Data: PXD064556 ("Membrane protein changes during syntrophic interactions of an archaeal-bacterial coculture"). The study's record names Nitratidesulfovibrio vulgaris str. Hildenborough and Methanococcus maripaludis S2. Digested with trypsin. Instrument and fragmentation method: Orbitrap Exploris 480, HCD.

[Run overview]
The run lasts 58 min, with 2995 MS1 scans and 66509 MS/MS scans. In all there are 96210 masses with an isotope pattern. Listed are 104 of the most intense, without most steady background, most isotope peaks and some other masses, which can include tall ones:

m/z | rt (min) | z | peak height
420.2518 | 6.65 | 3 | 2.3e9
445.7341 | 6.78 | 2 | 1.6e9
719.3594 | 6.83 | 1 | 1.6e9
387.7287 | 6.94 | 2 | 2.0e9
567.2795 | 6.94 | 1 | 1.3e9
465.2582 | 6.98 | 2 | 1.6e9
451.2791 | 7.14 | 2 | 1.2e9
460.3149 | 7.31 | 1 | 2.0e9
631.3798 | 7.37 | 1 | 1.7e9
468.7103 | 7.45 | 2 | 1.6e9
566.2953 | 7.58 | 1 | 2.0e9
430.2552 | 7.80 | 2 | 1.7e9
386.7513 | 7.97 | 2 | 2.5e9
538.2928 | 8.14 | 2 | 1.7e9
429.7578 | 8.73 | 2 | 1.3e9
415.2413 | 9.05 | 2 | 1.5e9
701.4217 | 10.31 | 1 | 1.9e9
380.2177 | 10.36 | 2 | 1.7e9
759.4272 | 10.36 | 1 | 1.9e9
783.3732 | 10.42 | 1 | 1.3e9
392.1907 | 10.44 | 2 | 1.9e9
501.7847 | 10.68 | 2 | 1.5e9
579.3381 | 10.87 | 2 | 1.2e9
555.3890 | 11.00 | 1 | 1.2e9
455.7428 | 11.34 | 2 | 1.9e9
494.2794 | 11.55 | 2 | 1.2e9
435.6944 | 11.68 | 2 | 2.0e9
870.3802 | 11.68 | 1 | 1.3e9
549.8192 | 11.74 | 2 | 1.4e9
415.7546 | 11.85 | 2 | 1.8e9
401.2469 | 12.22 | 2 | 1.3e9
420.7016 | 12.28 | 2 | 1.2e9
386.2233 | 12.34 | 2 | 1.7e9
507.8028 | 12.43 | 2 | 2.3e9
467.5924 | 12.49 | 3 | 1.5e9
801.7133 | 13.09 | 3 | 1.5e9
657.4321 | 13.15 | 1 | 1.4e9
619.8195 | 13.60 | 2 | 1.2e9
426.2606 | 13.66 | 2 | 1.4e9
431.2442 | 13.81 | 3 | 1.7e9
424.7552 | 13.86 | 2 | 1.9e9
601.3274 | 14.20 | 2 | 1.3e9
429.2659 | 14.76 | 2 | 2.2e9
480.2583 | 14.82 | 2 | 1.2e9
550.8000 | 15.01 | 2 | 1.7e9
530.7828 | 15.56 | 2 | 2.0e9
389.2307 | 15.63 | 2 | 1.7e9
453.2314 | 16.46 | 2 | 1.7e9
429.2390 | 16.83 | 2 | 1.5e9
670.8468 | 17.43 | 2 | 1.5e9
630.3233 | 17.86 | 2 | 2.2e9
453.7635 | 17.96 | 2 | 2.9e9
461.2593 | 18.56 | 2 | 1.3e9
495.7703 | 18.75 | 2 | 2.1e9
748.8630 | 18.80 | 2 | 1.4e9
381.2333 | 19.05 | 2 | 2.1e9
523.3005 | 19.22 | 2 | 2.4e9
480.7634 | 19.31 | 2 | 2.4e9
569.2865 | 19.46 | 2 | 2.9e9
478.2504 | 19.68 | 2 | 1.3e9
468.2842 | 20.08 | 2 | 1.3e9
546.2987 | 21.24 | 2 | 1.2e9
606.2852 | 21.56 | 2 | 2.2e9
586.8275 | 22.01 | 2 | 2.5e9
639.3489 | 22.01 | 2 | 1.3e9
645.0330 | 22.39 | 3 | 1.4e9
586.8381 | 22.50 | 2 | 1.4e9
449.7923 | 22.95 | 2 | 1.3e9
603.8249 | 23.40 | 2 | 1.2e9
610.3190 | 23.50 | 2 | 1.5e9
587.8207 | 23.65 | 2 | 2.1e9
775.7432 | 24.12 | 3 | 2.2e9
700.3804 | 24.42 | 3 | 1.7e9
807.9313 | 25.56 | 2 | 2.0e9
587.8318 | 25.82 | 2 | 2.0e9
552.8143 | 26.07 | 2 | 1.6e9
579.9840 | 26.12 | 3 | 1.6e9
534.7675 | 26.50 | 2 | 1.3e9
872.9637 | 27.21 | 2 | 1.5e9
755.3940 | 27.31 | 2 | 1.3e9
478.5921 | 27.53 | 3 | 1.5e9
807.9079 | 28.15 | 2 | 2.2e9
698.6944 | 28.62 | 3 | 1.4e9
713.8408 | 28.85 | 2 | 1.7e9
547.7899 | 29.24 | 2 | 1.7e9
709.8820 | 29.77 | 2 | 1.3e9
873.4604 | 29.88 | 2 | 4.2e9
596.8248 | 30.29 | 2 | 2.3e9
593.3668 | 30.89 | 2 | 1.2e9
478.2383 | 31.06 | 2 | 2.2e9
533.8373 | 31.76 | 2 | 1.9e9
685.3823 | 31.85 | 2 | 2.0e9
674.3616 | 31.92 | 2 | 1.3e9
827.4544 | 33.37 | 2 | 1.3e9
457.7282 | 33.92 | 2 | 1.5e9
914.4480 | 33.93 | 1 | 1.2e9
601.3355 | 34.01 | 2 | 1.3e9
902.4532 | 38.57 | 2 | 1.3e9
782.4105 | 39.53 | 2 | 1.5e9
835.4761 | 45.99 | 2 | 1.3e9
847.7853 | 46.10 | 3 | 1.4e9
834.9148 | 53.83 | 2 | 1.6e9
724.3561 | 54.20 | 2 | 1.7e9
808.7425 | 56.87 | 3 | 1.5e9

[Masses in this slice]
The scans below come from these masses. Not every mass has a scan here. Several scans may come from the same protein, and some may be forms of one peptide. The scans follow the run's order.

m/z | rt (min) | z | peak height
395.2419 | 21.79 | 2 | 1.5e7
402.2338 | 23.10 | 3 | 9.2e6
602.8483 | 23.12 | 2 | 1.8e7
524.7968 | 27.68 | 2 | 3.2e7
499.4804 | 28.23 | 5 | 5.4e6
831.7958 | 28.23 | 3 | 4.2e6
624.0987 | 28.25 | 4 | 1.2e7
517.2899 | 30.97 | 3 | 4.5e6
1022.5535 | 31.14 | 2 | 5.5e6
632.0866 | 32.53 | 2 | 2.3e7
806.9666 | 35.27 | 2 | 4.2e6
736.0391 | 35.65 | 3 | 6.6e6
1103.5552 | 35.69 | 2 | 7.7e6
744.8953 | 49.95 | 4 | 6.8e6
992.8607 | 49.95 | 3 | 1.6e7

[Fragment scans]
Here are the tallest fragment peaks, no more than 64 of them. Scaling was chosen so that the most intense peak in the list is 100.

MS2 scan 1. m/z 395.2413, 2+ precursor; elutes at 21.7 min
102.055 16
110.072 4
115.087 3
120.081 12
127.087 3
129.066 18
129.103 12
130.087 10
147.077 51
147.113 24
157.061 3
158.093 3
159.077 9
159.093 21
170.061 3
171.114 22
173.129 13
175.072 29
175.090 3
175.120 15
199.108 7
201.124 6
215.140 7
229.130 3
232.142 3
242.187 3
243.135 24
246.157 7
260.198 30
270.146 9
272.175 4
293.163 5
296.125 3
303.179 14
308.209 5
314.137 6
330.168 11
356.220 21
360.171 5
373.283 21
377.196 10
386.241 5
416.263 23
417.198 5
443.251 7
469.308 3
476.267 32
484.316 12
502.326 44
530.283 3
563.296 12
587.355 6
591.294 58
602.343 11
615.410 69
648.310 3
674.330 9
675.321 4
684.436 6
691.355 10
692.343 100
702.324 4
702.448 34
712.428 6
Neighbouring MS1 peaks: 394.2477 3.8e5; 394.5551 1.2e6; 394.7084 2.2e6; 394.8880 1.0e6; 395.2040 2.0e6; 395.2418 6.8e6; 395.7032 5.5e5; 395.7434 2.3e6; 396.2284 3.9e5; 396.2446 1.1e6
Matched peaks: 147.11 (y1 +K), 260.20 (y2 +L), 373.28 (y3 +I), 502.33 (y4 +E), 615.41 (y5 +L), 308.21 (y5++), 702.45 (y6 +S), 175.07 (b2 +SS), 417.20 (b4 +LE), 530.28 (b5 +I), 129.10 (y1-H2O), 130.09 (y1-NH3), 242.19 (y2-H2O), 484.32 (y4-H2O), 684.44 (y6-H2O), 157.06 (b2-H2O), 270.15 (b3-H2O), 147.08 (a2), 330.17 (int. SLE), 356.22 (int. LEI), 443.25 (int. SLEI), 469.31 (int. LEIL), 102.06 (immonium E)
Call: SSLEILK (prob. 50%) or SSIEILK (prob. 50%)
Mass alone cannot separate the I and L versions.

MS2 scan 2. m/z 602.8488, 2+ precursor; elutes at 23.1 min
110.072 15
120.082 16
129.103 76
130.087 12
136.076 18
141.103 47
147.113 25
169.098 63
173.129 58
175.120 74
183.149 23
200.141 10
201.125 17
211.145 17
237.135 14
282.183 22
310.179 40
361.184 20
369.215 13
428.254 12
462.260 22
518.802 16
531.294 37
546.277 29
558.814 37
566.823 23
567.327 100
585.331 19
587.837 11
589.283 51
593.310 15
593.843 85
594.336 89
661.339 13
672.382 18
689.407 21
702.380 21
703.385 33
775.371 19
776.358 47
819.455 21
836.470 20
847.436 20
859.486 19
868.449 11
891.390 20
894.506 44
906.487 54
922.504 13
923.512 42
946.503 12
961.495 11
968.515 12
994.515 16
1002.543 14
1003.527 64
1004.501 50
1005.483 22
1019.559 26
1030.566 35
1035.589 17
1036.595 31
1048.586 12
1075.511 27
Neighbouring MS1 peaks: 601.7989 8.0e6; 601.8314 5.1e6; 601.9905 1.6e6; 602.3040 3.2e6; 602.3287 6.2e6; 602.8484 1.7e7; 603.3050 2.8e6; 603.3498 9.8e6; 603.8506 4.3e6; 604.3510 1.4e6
Matched peaks: 175.12 (y1 +R), 689.41 (y6), 836.47 (y7 +F), 923.51 (y8 +S), 462.26 (y8++), 1036.60 (y9 +L), 518.80 (y9++), 567.33 (y10++ +P), 169.10 (b2 +AP), 282.18 (b3 +L), 369.22 (b4 +S), 1030.57 (b10), 672.38 (y6-NH3), 819.46 (y7-NH3), 906.49 (y8-NH3), 1019.56 (y9-NH3), 558.81 (y10-NH3++), 141.10 (a2), 593.84 (prec-H2O++), 594.34 (prec-NH3++), 173.13 (int. LS-CO), 183.15 (int. PL-CO), 201.13 (int. LS), 211.15 (int. PL), 120.08 (immonium F)
Call: APLSFSSALRR (prob. 99%)

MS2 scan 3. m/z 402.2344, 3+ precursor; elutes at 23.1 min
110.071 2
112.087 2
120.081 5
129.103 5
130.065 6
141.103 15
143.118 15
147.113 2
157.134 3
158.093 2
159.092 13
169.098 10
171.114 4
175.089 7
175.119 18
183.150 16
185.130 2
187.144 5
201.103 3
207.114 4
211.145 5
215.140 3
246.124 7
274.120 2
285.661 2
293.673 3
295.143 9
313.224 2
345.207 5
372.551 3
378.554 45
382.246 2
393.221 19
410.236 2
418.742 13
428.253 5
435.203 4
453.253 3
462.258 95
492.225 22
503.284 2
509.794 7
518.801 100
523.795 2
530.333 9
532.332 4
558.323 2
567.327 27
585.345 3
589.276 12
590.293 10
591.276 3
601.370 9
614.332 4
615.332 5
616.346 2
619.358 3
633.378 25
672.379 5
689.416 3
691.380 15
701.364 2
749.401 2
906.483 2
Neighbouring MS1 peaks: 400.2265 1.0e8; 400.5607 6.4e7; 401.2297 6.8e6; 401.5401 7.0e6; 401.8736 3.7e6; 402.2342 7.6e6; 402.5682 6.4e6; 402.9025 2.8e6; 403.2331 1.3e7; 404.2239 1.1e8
Same neutral mass as scan 2, in a different charge state and at about the same time. Shared peaks include that scan's b2, y1, y8++, y9++ and y10++.
Matched peaks: 175.12 (y1 +R), 345.21 (y6++), 418.74 (y7++ +F), 462.26 (y8++ +S), 518.80 (y9++ +L), 567.33 (y10++ +P), 378.55 (y10+++), 169.10 (b2 +AP), 158.09 (y1-NH3), 585.35 (y5-NH3), 672.38 (y6-NH3), 906.48 (y8-NH3), 453.25 (y8-H2O++), 509.79 (y9-H2O++), 558.32 (y10-H2O++), 141.10 (a2), 157.13 (int. AL-CO), 183.15 (int. PL-CO), 185.13 (int. AL), 211.15 (int. PL), 112.09 (immonium R-NH3), 120.08 (immonium F)
Call: APLSFSSALRR (prob. 99%)
Probably mixed in: KALDWPGMER, charge 3, m/z 401.54; its peaks: 313.22 (b3), 428.25 (b4), 435.20 (y3), 492.23 (y4), 589.28 (y5), 614.33 (b5)

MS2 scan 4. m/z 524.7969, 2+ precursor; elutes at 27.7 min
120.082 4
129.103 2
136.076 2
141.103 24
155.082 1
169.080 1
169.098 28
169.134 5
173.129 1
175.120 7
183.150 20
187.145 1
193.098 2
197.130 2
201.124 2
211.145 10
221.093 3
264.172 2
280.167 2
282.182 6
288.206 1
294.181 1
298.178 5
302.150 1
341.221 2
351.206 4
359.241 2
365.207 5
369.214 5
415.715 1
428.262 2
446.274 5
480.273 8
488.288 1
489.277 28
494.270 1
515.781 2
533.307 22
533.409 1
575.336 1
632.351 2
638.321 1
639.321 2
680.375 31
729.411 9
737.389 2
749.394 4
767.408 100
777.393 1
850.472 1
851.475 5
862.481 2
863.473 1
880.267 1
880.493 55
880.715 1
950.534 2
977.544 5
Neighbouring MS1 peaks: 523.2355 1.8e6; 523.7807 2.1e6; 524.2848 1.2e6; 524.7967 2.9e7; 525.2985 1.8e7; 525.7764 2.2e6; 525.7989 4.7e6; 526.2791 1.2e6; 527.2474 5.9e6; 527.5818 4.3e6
Compared with scan 3, this peptide measures about 156.10 Da lighter. Recurring here: scan 3's b2 and y1. Moved by the same mass, divided by the ion's charge: scan 3's y10++ to 489.28 (y9++ here).
Matched peaks: 175.12 (y1 +R), 288.21 (y2 +L), 359.24 (y3 +A), 446.27 (y4 +S), 533.31 (y5 +S), 680.38 (y6 +F), 767.41 (y7 +S), 880.49 (y8 +L), 977.54 (y9 +P), 489.28 (y9++), 169.10 (b2 +AP), 282.18 (b3 +L), 369.21 (b4 +S), 428.26 (y4-H2O), 749.39 (y7-H2O), 862.48 (y8-H2O), 863.47 (y8-NH3), 480.27 (y9-H2O++), 264.17 (b3-H2O), 351.21 (b4-H2O), 141.10 (a2), 341.22 (a4), 173.13 (int. LS-CO), 183.15 (int. PL-CO), 201.12 (int. LS), 211.15 (int. PL), 280.17 (int. PLS-H2O), 298.18 (int. PLS), 120.08 (immonium F)
Call: APLSFSSALR (prob. 99%)

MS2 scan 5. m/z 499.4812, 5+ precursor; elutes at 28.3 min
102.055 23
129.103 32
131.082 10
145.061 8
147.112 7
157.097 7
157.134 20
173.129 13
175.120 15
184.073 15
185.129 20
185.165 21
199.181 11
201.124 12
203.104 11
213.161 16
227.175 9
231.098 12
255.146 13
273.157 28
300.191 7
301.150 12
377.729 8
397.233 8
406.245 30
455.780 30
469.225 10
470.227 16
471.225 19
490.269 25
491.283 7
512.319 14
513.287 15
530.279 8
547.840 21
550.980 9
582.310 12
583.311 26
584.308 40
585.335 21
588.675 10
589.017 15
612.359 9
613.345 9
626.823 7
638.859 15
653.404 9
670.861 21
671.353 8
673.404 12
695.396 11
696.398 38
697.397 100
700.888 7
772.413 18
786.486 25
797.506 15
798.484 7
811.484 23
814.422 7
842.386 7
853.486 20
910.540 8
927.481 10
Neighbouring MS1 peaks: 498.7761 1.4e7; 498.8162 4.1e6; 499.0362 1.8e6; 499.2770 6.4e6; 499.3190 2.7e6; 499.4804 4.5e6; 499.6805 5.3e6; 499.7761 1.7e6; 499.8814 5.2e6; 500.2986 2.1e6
Matched peaks: 147.11 (y1 +K), 653.40 (y6), 377.73 (y7++ +T), 811.48 (y8 +G), 406.25 (y8++), 910.54 (y9 +V), 455.78 (y9++), 512.32 (y10++ +L), 547.84 (y11++ +A), 612.36 (y12++ +E), 185.13 (b2 +LA), 927.48 (b8), 129.10 (y1-H2O), 201.12 (y2-NH3), 397.23 (y8-H2O++), 626.82 (b11-H2O++), 157.13 (a2), 102.06 (immonium E)
Call: LAEDQKLELETEALVGTGKIHAK (prob. 90%)
Probably mixed in: GSGVLLYMR, charge 2, m/z 498.28; its peaks: 145.06 (b2), 175.12 (y1), 301.15 (b4), 469.23 (y3), 582.31 (y4), 695.40 (y5)

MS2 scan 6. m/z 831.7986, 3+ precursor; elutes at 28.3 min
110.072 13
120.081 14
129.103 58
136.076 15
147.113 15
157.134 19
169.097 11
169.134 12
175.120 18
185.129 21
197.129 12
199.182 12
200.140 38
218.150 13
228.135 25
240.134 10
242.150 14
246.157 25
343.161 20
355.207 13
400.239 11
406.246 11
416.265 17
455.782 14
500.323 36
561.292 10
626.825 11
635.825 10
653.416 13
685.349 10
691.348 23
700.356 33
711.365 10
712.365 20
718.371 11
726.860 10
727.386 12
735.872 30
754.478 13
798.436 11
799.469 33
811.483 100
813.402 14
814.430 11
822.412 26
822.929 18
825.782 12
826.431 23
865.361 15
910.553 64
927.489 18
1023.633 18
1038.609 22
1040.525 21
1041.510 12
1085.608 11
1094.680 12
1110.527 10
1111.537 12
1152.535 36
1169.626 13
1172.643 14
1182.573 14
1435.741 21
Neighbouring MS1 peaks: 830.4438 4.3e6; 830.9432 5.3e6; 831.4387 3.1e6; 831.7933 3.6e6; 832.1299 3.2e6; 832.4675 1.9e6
The same neutral mass as scan 5, in a different charge state and at about the same time. The peaks in common include scan 5's b2, b8, y1, y6, y8, y8++, y9 and y9++.
Matched peaks: 147.11 (y1 +K), 218.15 (y2 +A), 355.21 (y3 +H), 653.42 (y6 +GKI), 811.48 (y8 +GT), 406.25 (y8++), 910.55 (y9 +V), 455.78 (y9++), 1023.63 (y10 +L), 1094.68 (y11 +A), 185.13 (b2 +LA), 685.35 (b6), 798.44 (b7 +L), 927.49 (b8 +E), 1169.63 (b10 +LE), 635.83 (b11++ +T), 700.36 (b12++ +E), 735.87 (b13++ +A), 129.10 (y1-H2O), 200.14 (y2-H2O), 626.83 (b11-H2O++), 691.35 (b12-H2O++), 726.86 (b13-H2O++), 157.13 (a2), 825.78 (prec-H2O+++), 110.07 (immonium H)
Call: LAEDQKLELETEALVGTGKIHAK (prob. 99%)

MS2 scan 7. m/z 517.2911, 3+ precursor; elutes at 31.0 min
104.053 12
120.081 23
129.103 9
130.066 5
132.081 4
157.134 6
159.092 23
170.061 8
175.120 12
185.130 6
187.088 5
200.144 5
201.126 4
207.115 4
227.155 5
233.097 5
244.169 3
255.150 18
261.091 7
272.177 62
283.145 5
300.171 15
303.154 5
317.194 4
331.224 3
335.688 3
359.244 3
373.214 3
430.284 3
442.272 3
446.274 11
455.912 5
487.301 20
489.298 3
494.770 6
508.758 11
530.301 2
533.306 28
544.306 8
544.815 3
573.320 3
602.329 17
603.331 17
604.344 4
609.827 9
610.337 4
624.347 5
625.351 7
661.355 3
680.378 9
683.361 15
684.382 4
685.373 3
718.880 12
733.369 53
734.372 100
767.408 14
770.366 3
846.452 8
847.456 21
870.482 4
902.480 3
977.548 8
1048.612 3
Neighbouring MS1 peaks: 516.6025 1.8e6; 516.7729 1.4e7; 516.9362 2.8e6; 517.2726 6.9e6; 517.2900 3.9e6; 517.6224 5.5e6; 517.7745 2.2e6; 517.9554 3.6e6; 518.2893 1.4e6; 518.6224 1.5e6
Compared with scan 4, the neutral mass is about 501.27 Da heavier. The peaks in common include that scan's y1, y3, y4, y5, y6, y7 and y9. Moved by the same mass: scan 4's b4 to 870.48 (b8 here).
Matched peaks: 175.12 (y1 +R), 359.24 (y3 +AL), 446.27 (y4 +S), 533.31 (y5 +S), 680.38 (y6 +F), 767.41 (y7 +S), 977.55 (y9 +PL), 261.09 (b2 +ME), 335.69 (b6++), 870.48 (b8 +LS), 233.10 (a2), 104.05 (immonium M), 120.08 (immonium F)
Call: MELKAPLSFSSALR (prob. 99%)
Probably mixed in: WIMDGLAAR, charge 2, m/z 516.77; its peaks: 300.17 (b2), 317.19 (y3), 487.30 (y5), 602.33 (y6), 733.37 (y7), 846.45 (y8)

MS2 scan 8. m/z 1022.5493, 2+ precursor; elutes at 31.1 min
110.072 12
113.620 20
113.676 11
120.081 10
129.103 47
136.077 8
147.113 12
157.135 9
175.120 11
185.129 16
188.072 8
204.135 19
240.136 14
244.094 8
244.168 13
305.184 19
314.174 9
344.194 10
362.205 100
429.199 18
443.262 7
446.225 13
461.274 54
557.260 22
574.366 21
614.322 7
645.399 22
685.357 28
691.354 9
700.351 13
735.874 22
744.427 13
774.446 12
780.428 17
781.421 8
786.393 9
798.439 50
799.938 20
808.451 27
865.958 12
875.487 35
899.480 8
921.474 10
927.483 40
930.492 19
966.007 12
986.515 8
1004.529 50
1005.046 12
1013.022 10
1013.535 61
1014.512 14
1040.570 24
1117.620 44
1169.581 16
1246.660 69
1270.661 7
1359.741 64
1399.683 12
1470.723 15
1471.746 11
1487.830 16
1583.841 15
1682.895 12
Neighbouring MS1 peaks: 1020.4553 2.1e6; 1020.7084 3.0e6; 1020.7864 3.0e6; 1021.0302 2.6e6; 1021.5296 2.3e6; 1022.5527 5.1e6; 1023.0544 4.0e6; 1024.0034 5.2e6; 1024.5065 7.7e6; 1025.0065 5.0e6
Against scan 5, this peptide measures about 449.29 Da lighter. The peaks in common include scan 5's b2, b8 and y1. Moved by the same mass: that scan's y8 to 362.21 (y4 here).
Matched peaks: 147.11 (y1 +K), 204.14 (y2 +G), 305.18 (y3 +T), 362.21 (y4 +G), 461.27 (y5 +V), 574.37 (y6 +L), 645.40 (y7 +A), 774.45 (y8 +E), 875.49 (y9 +T), 1004.53 (y10 +E), 1117.62 (y11 +L), 1246.66 (y12 +E), 1359.74 (y13 +L), 1487.83 (y14 +K), 744.43 (y14++), 808.45 (y15++ +Q), 865.96 (y16++ +D), 930.49 (y17++ +E), 966.01 (y18++ +A), 185.13 (b2 +LA), 314.17 (b3 +E), 429.20 (b4 +D), 557.26 (b5 +Q), 685.36 (b6 +K), 798.44 (b7 +L), 927.48 (b8 +E), 1040.57 (b9 +L), 1270.66 (b11 +ET), 700.35 (b12++ +E), 1470.72 (b13 +A), 735.87 (b13++), 1583.84 (b14 +L), 1682.90 (b15 +V), 129.10 (y1-H2O), 344.19 (y4-H2O), 443.26 (y5-H2O), 986.52 (y10-H2O), 799.94 (y15-NH3++), 921.47 (y17-H2O++), 780.43 (b7-H2O), 781.42 (b7-NH3), 691.35 (b12-H2O++), 157.14 (a2), 1013.54 (prec-H2O++), 244.09 (int. DQ)
Call: LAEDQKLELETEALVGTGK (prob. 99%)

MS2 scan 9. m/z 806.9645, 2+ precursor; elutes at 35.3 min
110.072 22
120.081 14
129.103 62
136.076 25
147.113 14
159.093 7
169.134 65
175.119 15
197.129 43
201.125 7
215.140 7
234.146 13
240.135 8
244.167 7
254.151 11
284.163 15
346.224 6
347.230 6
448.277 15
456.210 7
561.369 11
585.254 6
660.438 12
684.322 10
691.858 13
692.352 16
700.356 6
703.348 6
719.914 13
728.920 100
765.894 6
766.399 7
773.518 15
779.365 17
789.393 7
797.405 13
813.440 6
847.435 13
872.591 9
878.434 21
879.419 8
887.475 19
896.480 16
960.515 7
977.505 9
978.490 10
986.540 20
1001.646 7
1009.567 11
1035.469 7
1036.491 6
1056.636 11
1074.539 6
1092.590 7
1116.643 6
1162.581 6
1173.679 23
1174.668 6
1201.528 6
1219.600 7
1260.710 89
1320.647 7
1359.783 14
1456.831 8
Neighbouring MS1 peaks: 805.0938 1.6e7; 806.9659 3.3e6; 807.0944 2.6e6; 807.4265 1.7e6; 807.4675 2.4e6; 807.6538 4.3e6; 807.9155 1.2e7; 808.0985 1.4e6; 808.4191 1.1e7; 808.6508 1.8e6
Matched peaks: 147.11 (y1 +K), 234.15 (y2 +S), 347.23 (y3 +I), 448.28 (y4 +T), 561.37 (y5 +L), 660.44 (y6 +V), 773.52 (y7 +I), 872.59 (y8 +V), 1116.64 (y10 +DE), 1173.68 (y11 +G), 1260.71 (y12 +S), 1359.78 (y13 +V), 1456.83 (y14 +P), 728.92 (y14++), 254.15 (b3 +GVP), 719.91 (y14-H2O++), 129.10 (a2), 169.13 (int. VP-CO), 197.13 (int. VP), 201.13 (int. IS), 215.14 (int. LT), 284.16 (int. PVS), 456.21 (int. PVSGD), 585.25 (int. PVSGDE)
Call: GVPVSGDEVIVLTISK (prob. 99%)

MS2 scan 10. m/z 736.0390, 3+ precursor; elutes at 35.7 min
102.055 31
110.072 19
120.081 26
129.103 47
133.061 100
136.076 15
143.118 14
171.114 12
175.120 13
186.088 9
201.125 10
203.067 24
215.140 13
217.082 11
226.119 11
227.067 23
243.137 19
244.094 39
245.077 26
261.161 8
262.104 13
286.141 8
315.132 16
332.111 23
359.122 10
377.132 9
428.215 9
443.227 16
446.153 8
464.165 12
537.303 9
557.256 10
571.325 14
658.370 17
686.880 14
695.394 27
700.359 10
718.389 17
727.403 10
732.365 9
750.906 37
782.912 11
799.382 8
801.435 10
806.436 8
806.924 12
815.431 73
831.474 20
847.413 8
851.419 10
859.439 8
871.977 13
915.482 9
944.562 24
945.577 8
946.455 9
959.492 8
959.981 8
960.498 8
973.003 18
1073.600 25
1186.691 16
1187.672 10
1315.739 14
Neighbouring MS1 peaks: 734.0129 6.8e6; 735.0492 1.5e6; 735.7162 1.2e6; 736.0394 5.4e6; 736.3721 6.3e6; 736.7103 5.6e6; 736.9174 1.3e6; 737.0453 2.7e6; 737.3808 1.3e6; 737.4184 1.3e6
Matched peaks: 133.06 (y1 +N), 262.10 (y2 +E), 377.13 (y3 +D), 464.17 (y4 +S), 443.23 (b4), 571.33 (b5 +K), 718.39 (b6 +F), 831.47 (b7 +L), 944.56 (b8 +L), 1073.60 (b9 +E), 537.30 (b9++), 1186.69 (b10 +L), 1315.74 (b11 +E), 658.37 (b11++), 686.88 (b12++ +G), 750.91 (b13++ +Q), 815.43 (b14++ +E), 871.98 (b15++ +L), 915.48 (b16++ +S), 973.00 (b17++ +D), 244.09 (y2-H2O), 245.08 (y2-NH3), 359.12 (y3-H2O), 446.15 (y4-H2O), 226.12 (b2-NH3), 806.44 (b14-H2O++), 806.92 (b14-NH3++), 186.09 (int. GQ), 201.13 (int. LS), 203.07 (int. SD), 215.14 (int. LE-CO), 243.14 (int. LE), 261.16 (int. FL), 315.13 (int. EGQ), 332.11 (int. SDE), 428.22 (int. LEGQ), 102.06 (immonium E), 120.08 (immonium F)
Call: NKAEKFLLELEGQELSDEN (prob. 99%)

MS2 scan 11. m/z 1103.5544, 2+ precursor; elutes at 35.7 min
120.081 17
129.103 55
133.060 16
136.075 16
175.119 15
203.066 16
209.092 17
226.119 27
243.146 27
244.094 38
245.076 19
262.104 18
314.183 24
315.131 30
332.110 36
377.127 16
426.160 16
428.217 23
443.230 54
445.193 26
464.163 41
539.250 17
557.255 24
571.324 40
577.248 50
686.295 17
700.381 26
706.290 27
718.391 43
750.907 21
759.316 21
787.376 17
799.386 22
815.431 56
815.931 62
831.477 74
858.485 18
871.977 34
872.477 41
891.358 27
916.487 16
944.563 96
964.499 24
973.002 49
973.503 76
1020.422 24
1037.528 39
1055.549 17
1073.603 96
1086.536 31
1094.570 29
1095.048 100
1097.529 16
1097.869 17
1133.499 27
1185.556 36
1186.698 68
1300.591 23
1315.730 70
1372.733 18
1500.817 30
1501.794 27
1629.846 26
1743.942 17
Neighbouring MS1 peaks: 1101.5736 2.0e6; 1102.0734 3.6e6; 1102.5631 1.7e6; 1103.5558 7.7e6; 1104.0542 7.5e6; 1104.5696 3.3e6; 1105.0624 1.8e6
Same neutral mass as scan 10, in a different charge state and at about the same time. Recurring here: scan 10's b13++, b14++, b15++, b17++, y1, y2, y3 and y4.
Matched peaks: 133.06 (y1 +N), 262.10 (y2 +E), 377.13 (y3 +D), 464.16 (y4 +S), 577.25 (y5 +L), 706.29 (y6 +E), 891.36 (y8 +GQ), 1020.42 (y9 +E), 1133.50 (y10 +L), 243.15 (b2 +NK), 314.18 (b3 +A), 443.23 (b4 +E), 571.32 (b5 +K), 718.39 (b6 +F), 831.48 (b7 +L), 944.56 (b8 +L), 1073.60 (b9 +E), 1186.70 (b10 +L), 1315.73 (b11 +E), 1372.73 (b12 +G), 1500.82 (b13 +Q), 750.91 (b13++), 1629.85 (b14 +E), 815.43 (b14++), 871.98 (b15++ +L), 973.00 (b17++ +SD), 1037.53 (b18++ +E), 244.09 (y2-H2O), 245.08 (y2-NH3), 226.12 (b2-NH3), 700.38 (b6-H2O), 964.50 (b17-NH3++), 1095.05 (prec-NH3++), 203.07 (int. SD), 315.13 (int. EGQ), 332.11 (int. SDE), 428.22 (int. LEGQ), 445.19 (int. ELSD), 120.08 (immonium F), 815.93 (b14++ isotope), 872.48 (b15++ isotope), 973.50 (b17++ isotope)
Call: NKAEKFLLELEGQELSDEN (prob. 99%)

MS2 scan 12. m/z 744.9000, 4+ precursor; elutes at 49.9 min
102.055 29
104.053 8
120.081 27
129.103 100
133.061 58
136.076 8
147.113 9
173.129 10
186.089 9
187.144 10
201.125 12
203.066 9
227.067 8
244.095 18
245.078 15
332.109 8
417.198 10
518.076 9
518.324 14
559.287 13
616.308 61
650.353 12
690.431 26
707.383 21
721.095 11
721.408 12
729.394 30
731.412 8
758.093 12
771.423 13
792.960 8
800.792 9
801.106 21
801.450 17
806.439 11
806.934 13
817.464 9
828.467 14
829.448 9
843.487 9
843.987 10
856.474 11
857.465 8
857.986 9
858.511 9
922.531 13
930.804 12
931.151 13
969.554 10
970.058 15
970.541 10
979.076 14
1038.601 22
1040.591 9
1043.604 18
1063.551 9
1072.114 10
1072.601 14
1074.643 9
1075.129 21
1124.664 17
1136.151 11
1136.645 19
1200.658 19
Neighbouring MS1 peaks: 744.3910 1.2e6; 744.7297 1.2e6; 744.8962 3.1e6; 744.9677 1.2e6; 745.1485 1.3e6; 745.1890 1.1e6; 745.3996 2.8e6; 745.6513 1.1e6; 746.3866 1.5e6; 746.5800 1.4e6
Compared with scan 10, the neutral mass is about 770.48 Da heavier. The peaks in common include that scan's y1. Shifted by that mass, divided by the ion's charge: that scan's b9++ to 922.53 (b16++ here), b11++ to 1043.60 (b18++ here), b12++ to 1072.11 (b19++ here), b13++ to 1136.15 (b20++ here), b14++ to 1200.66 (b21++ here).
Matched peaks: 133.06 (y1 +N), 417.20 (b4), 922.53 (b16++), 979.08 (b17++ +L), 1043.60 (b18++ +E), 1072.11 (b19++ +G), 1136.15 (b20++ +Q), 1200.66 (b21++ +E), 244.10 (y2-H2O), 245.08 (y2-NH3), 792.96 (b14-NH3++), 970.06 (b17-H2O++), 970.54 (b17-NH3++), 332.11 (int. SDE), 102.06 (immonium E), 120.08 (immonium F), 1136.65 (b20++ isotope)
Call: SSLEILKNKAEKFLLELEGQELSDEN (prob. 90%)
Probably mixed in: SLKDAAKDLEEVLQAVKVPLVIGGSGNPK, charge 4, m/z 744.68; its peaks: 147.11 (y1), 201.13 (b2), 559.29 (y6), 616.31 (y7), 729.39 (y8), 828.47 (y9), 829.45 (b8), 1038.60 (y11)

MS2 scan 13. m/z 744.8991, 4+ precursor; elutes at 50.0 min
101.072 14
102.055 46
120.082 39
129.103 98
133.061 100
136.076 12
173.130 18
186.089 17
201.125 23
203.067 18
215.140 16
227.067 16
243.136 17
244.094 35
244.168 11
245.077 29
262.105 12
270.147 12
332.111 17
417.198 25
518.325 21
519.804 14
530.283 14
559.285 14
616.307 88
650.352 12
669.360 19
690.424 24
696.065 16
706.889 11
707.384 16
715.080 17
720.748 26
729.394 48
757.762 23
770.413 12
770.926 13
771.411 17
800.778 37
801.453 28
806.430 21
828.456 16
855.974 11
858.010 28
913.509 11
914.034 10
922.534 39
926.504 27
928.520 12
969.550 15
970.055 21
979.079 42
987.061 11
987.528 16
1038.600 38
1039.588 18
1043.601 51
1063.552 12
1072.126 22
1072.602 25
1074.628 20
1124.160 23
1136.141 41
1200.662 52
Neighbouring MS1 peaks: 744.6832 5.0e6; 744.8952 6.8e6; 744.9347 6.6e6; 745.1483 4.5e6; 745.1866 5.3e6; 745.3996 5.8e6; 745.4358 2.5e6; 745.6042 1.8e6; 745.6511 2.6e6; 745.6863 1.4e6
Same precursor as scan 12 and at about the same time. Recurring here: that scan's b4, b16++, b17++, b18++, b20++, b21++ and y1.
Matched peaks: 133.06 (y1 +N), 262.11 (y2 +E), 417.20 (b4), 530.28 (b5 +I), 858.01 (b15++), 922.53 (b16++ +E), 979.08 (b17++ +L), 1043.60 (b18++ +E), 696.07 (b18+++), 715.08 (b19+++ +G), 1136.14 (b20++ +Q), 757.76 (b20+++), 1200.66 (b21++ +E), 800.78 (b21+++), 244.09 (y2-H2O), 245.08 (y2-NH3), 270.15 (b3-H2O), 186.09 (int. GQ), 203.07 (int. SD), 215.14 (int. LE-CO), 243.14 (int. LE), 332.11 (int. SDE), 101.07 (immonium Q), 102.06 (immonium E), 120.08 (immonium F)
Call: SSLEILKNKAEKFLLELEGQELSDEN (prob. 90%)
Probably mixed in: SLKDAAKDLEEVLQAVKVPLVIGGSGNPK, charge 4, m/z 744.68; its peaks: 201.13 (b2), 244.17 (y2), 559.29 (y6), 616.31 (y7), 729.39 (y8), 828.46 (y9), 1038.60 (y11)

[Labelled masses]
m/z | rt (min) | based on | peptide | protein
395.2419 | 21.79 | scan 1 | SSLEILK (I or L uncertain) | rpo3
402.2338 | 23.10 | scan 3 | APLSFSSALRR | rpo3
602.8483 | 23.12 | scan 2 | APLSFSSALRR | rpo3
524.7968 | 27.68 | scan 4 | APLSFSSALR | rpo3
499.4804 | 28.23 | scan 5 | LAEDQKLELETEALVGTGKIHAK | rpo3
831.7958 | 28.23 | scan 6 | LAEDQKLELETEALVGTGKIHAK | rpo3
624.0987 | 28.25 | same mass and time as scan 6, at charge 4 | LAEDQKLELETEALVGTGKIHAK | rpo3
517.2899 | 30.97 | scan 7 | MELKAPLSFSSALR | rpo3
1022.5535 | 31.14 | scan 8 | LAEDQKLELETEALVGTGK | rpo3
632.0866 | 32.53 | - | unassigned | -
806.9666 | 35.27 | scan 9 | GVPVSGDEVIVLTISK | rpo3
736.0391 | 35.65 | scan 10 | NKAEKFLLELEGQELSDEN | rpo3
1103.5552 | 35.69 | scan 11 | NKAEKFLLELEGQELSDEN | rpo3
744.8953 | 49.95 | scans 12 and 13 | SSLEILKNKAEKFLLELEGQELSDEN | rpo3
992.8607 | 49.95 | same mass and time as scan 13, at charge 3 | SSLEILKNKAEKFLLELEGQELSDEN | rpo3

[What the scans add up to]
- Scans 1, 2, 3, 4, 5, 6, 7, 8, 9, 10, 11, 12 and 13: 9 peptides of DNA-directed RNA polymerase subunit Rpo3 (rpo3, A0A7J9P4R7, Methanococcus maripaludis). These scans cover residues 21-35, 74-89, 117-139 and 173-198 of its 198 residues.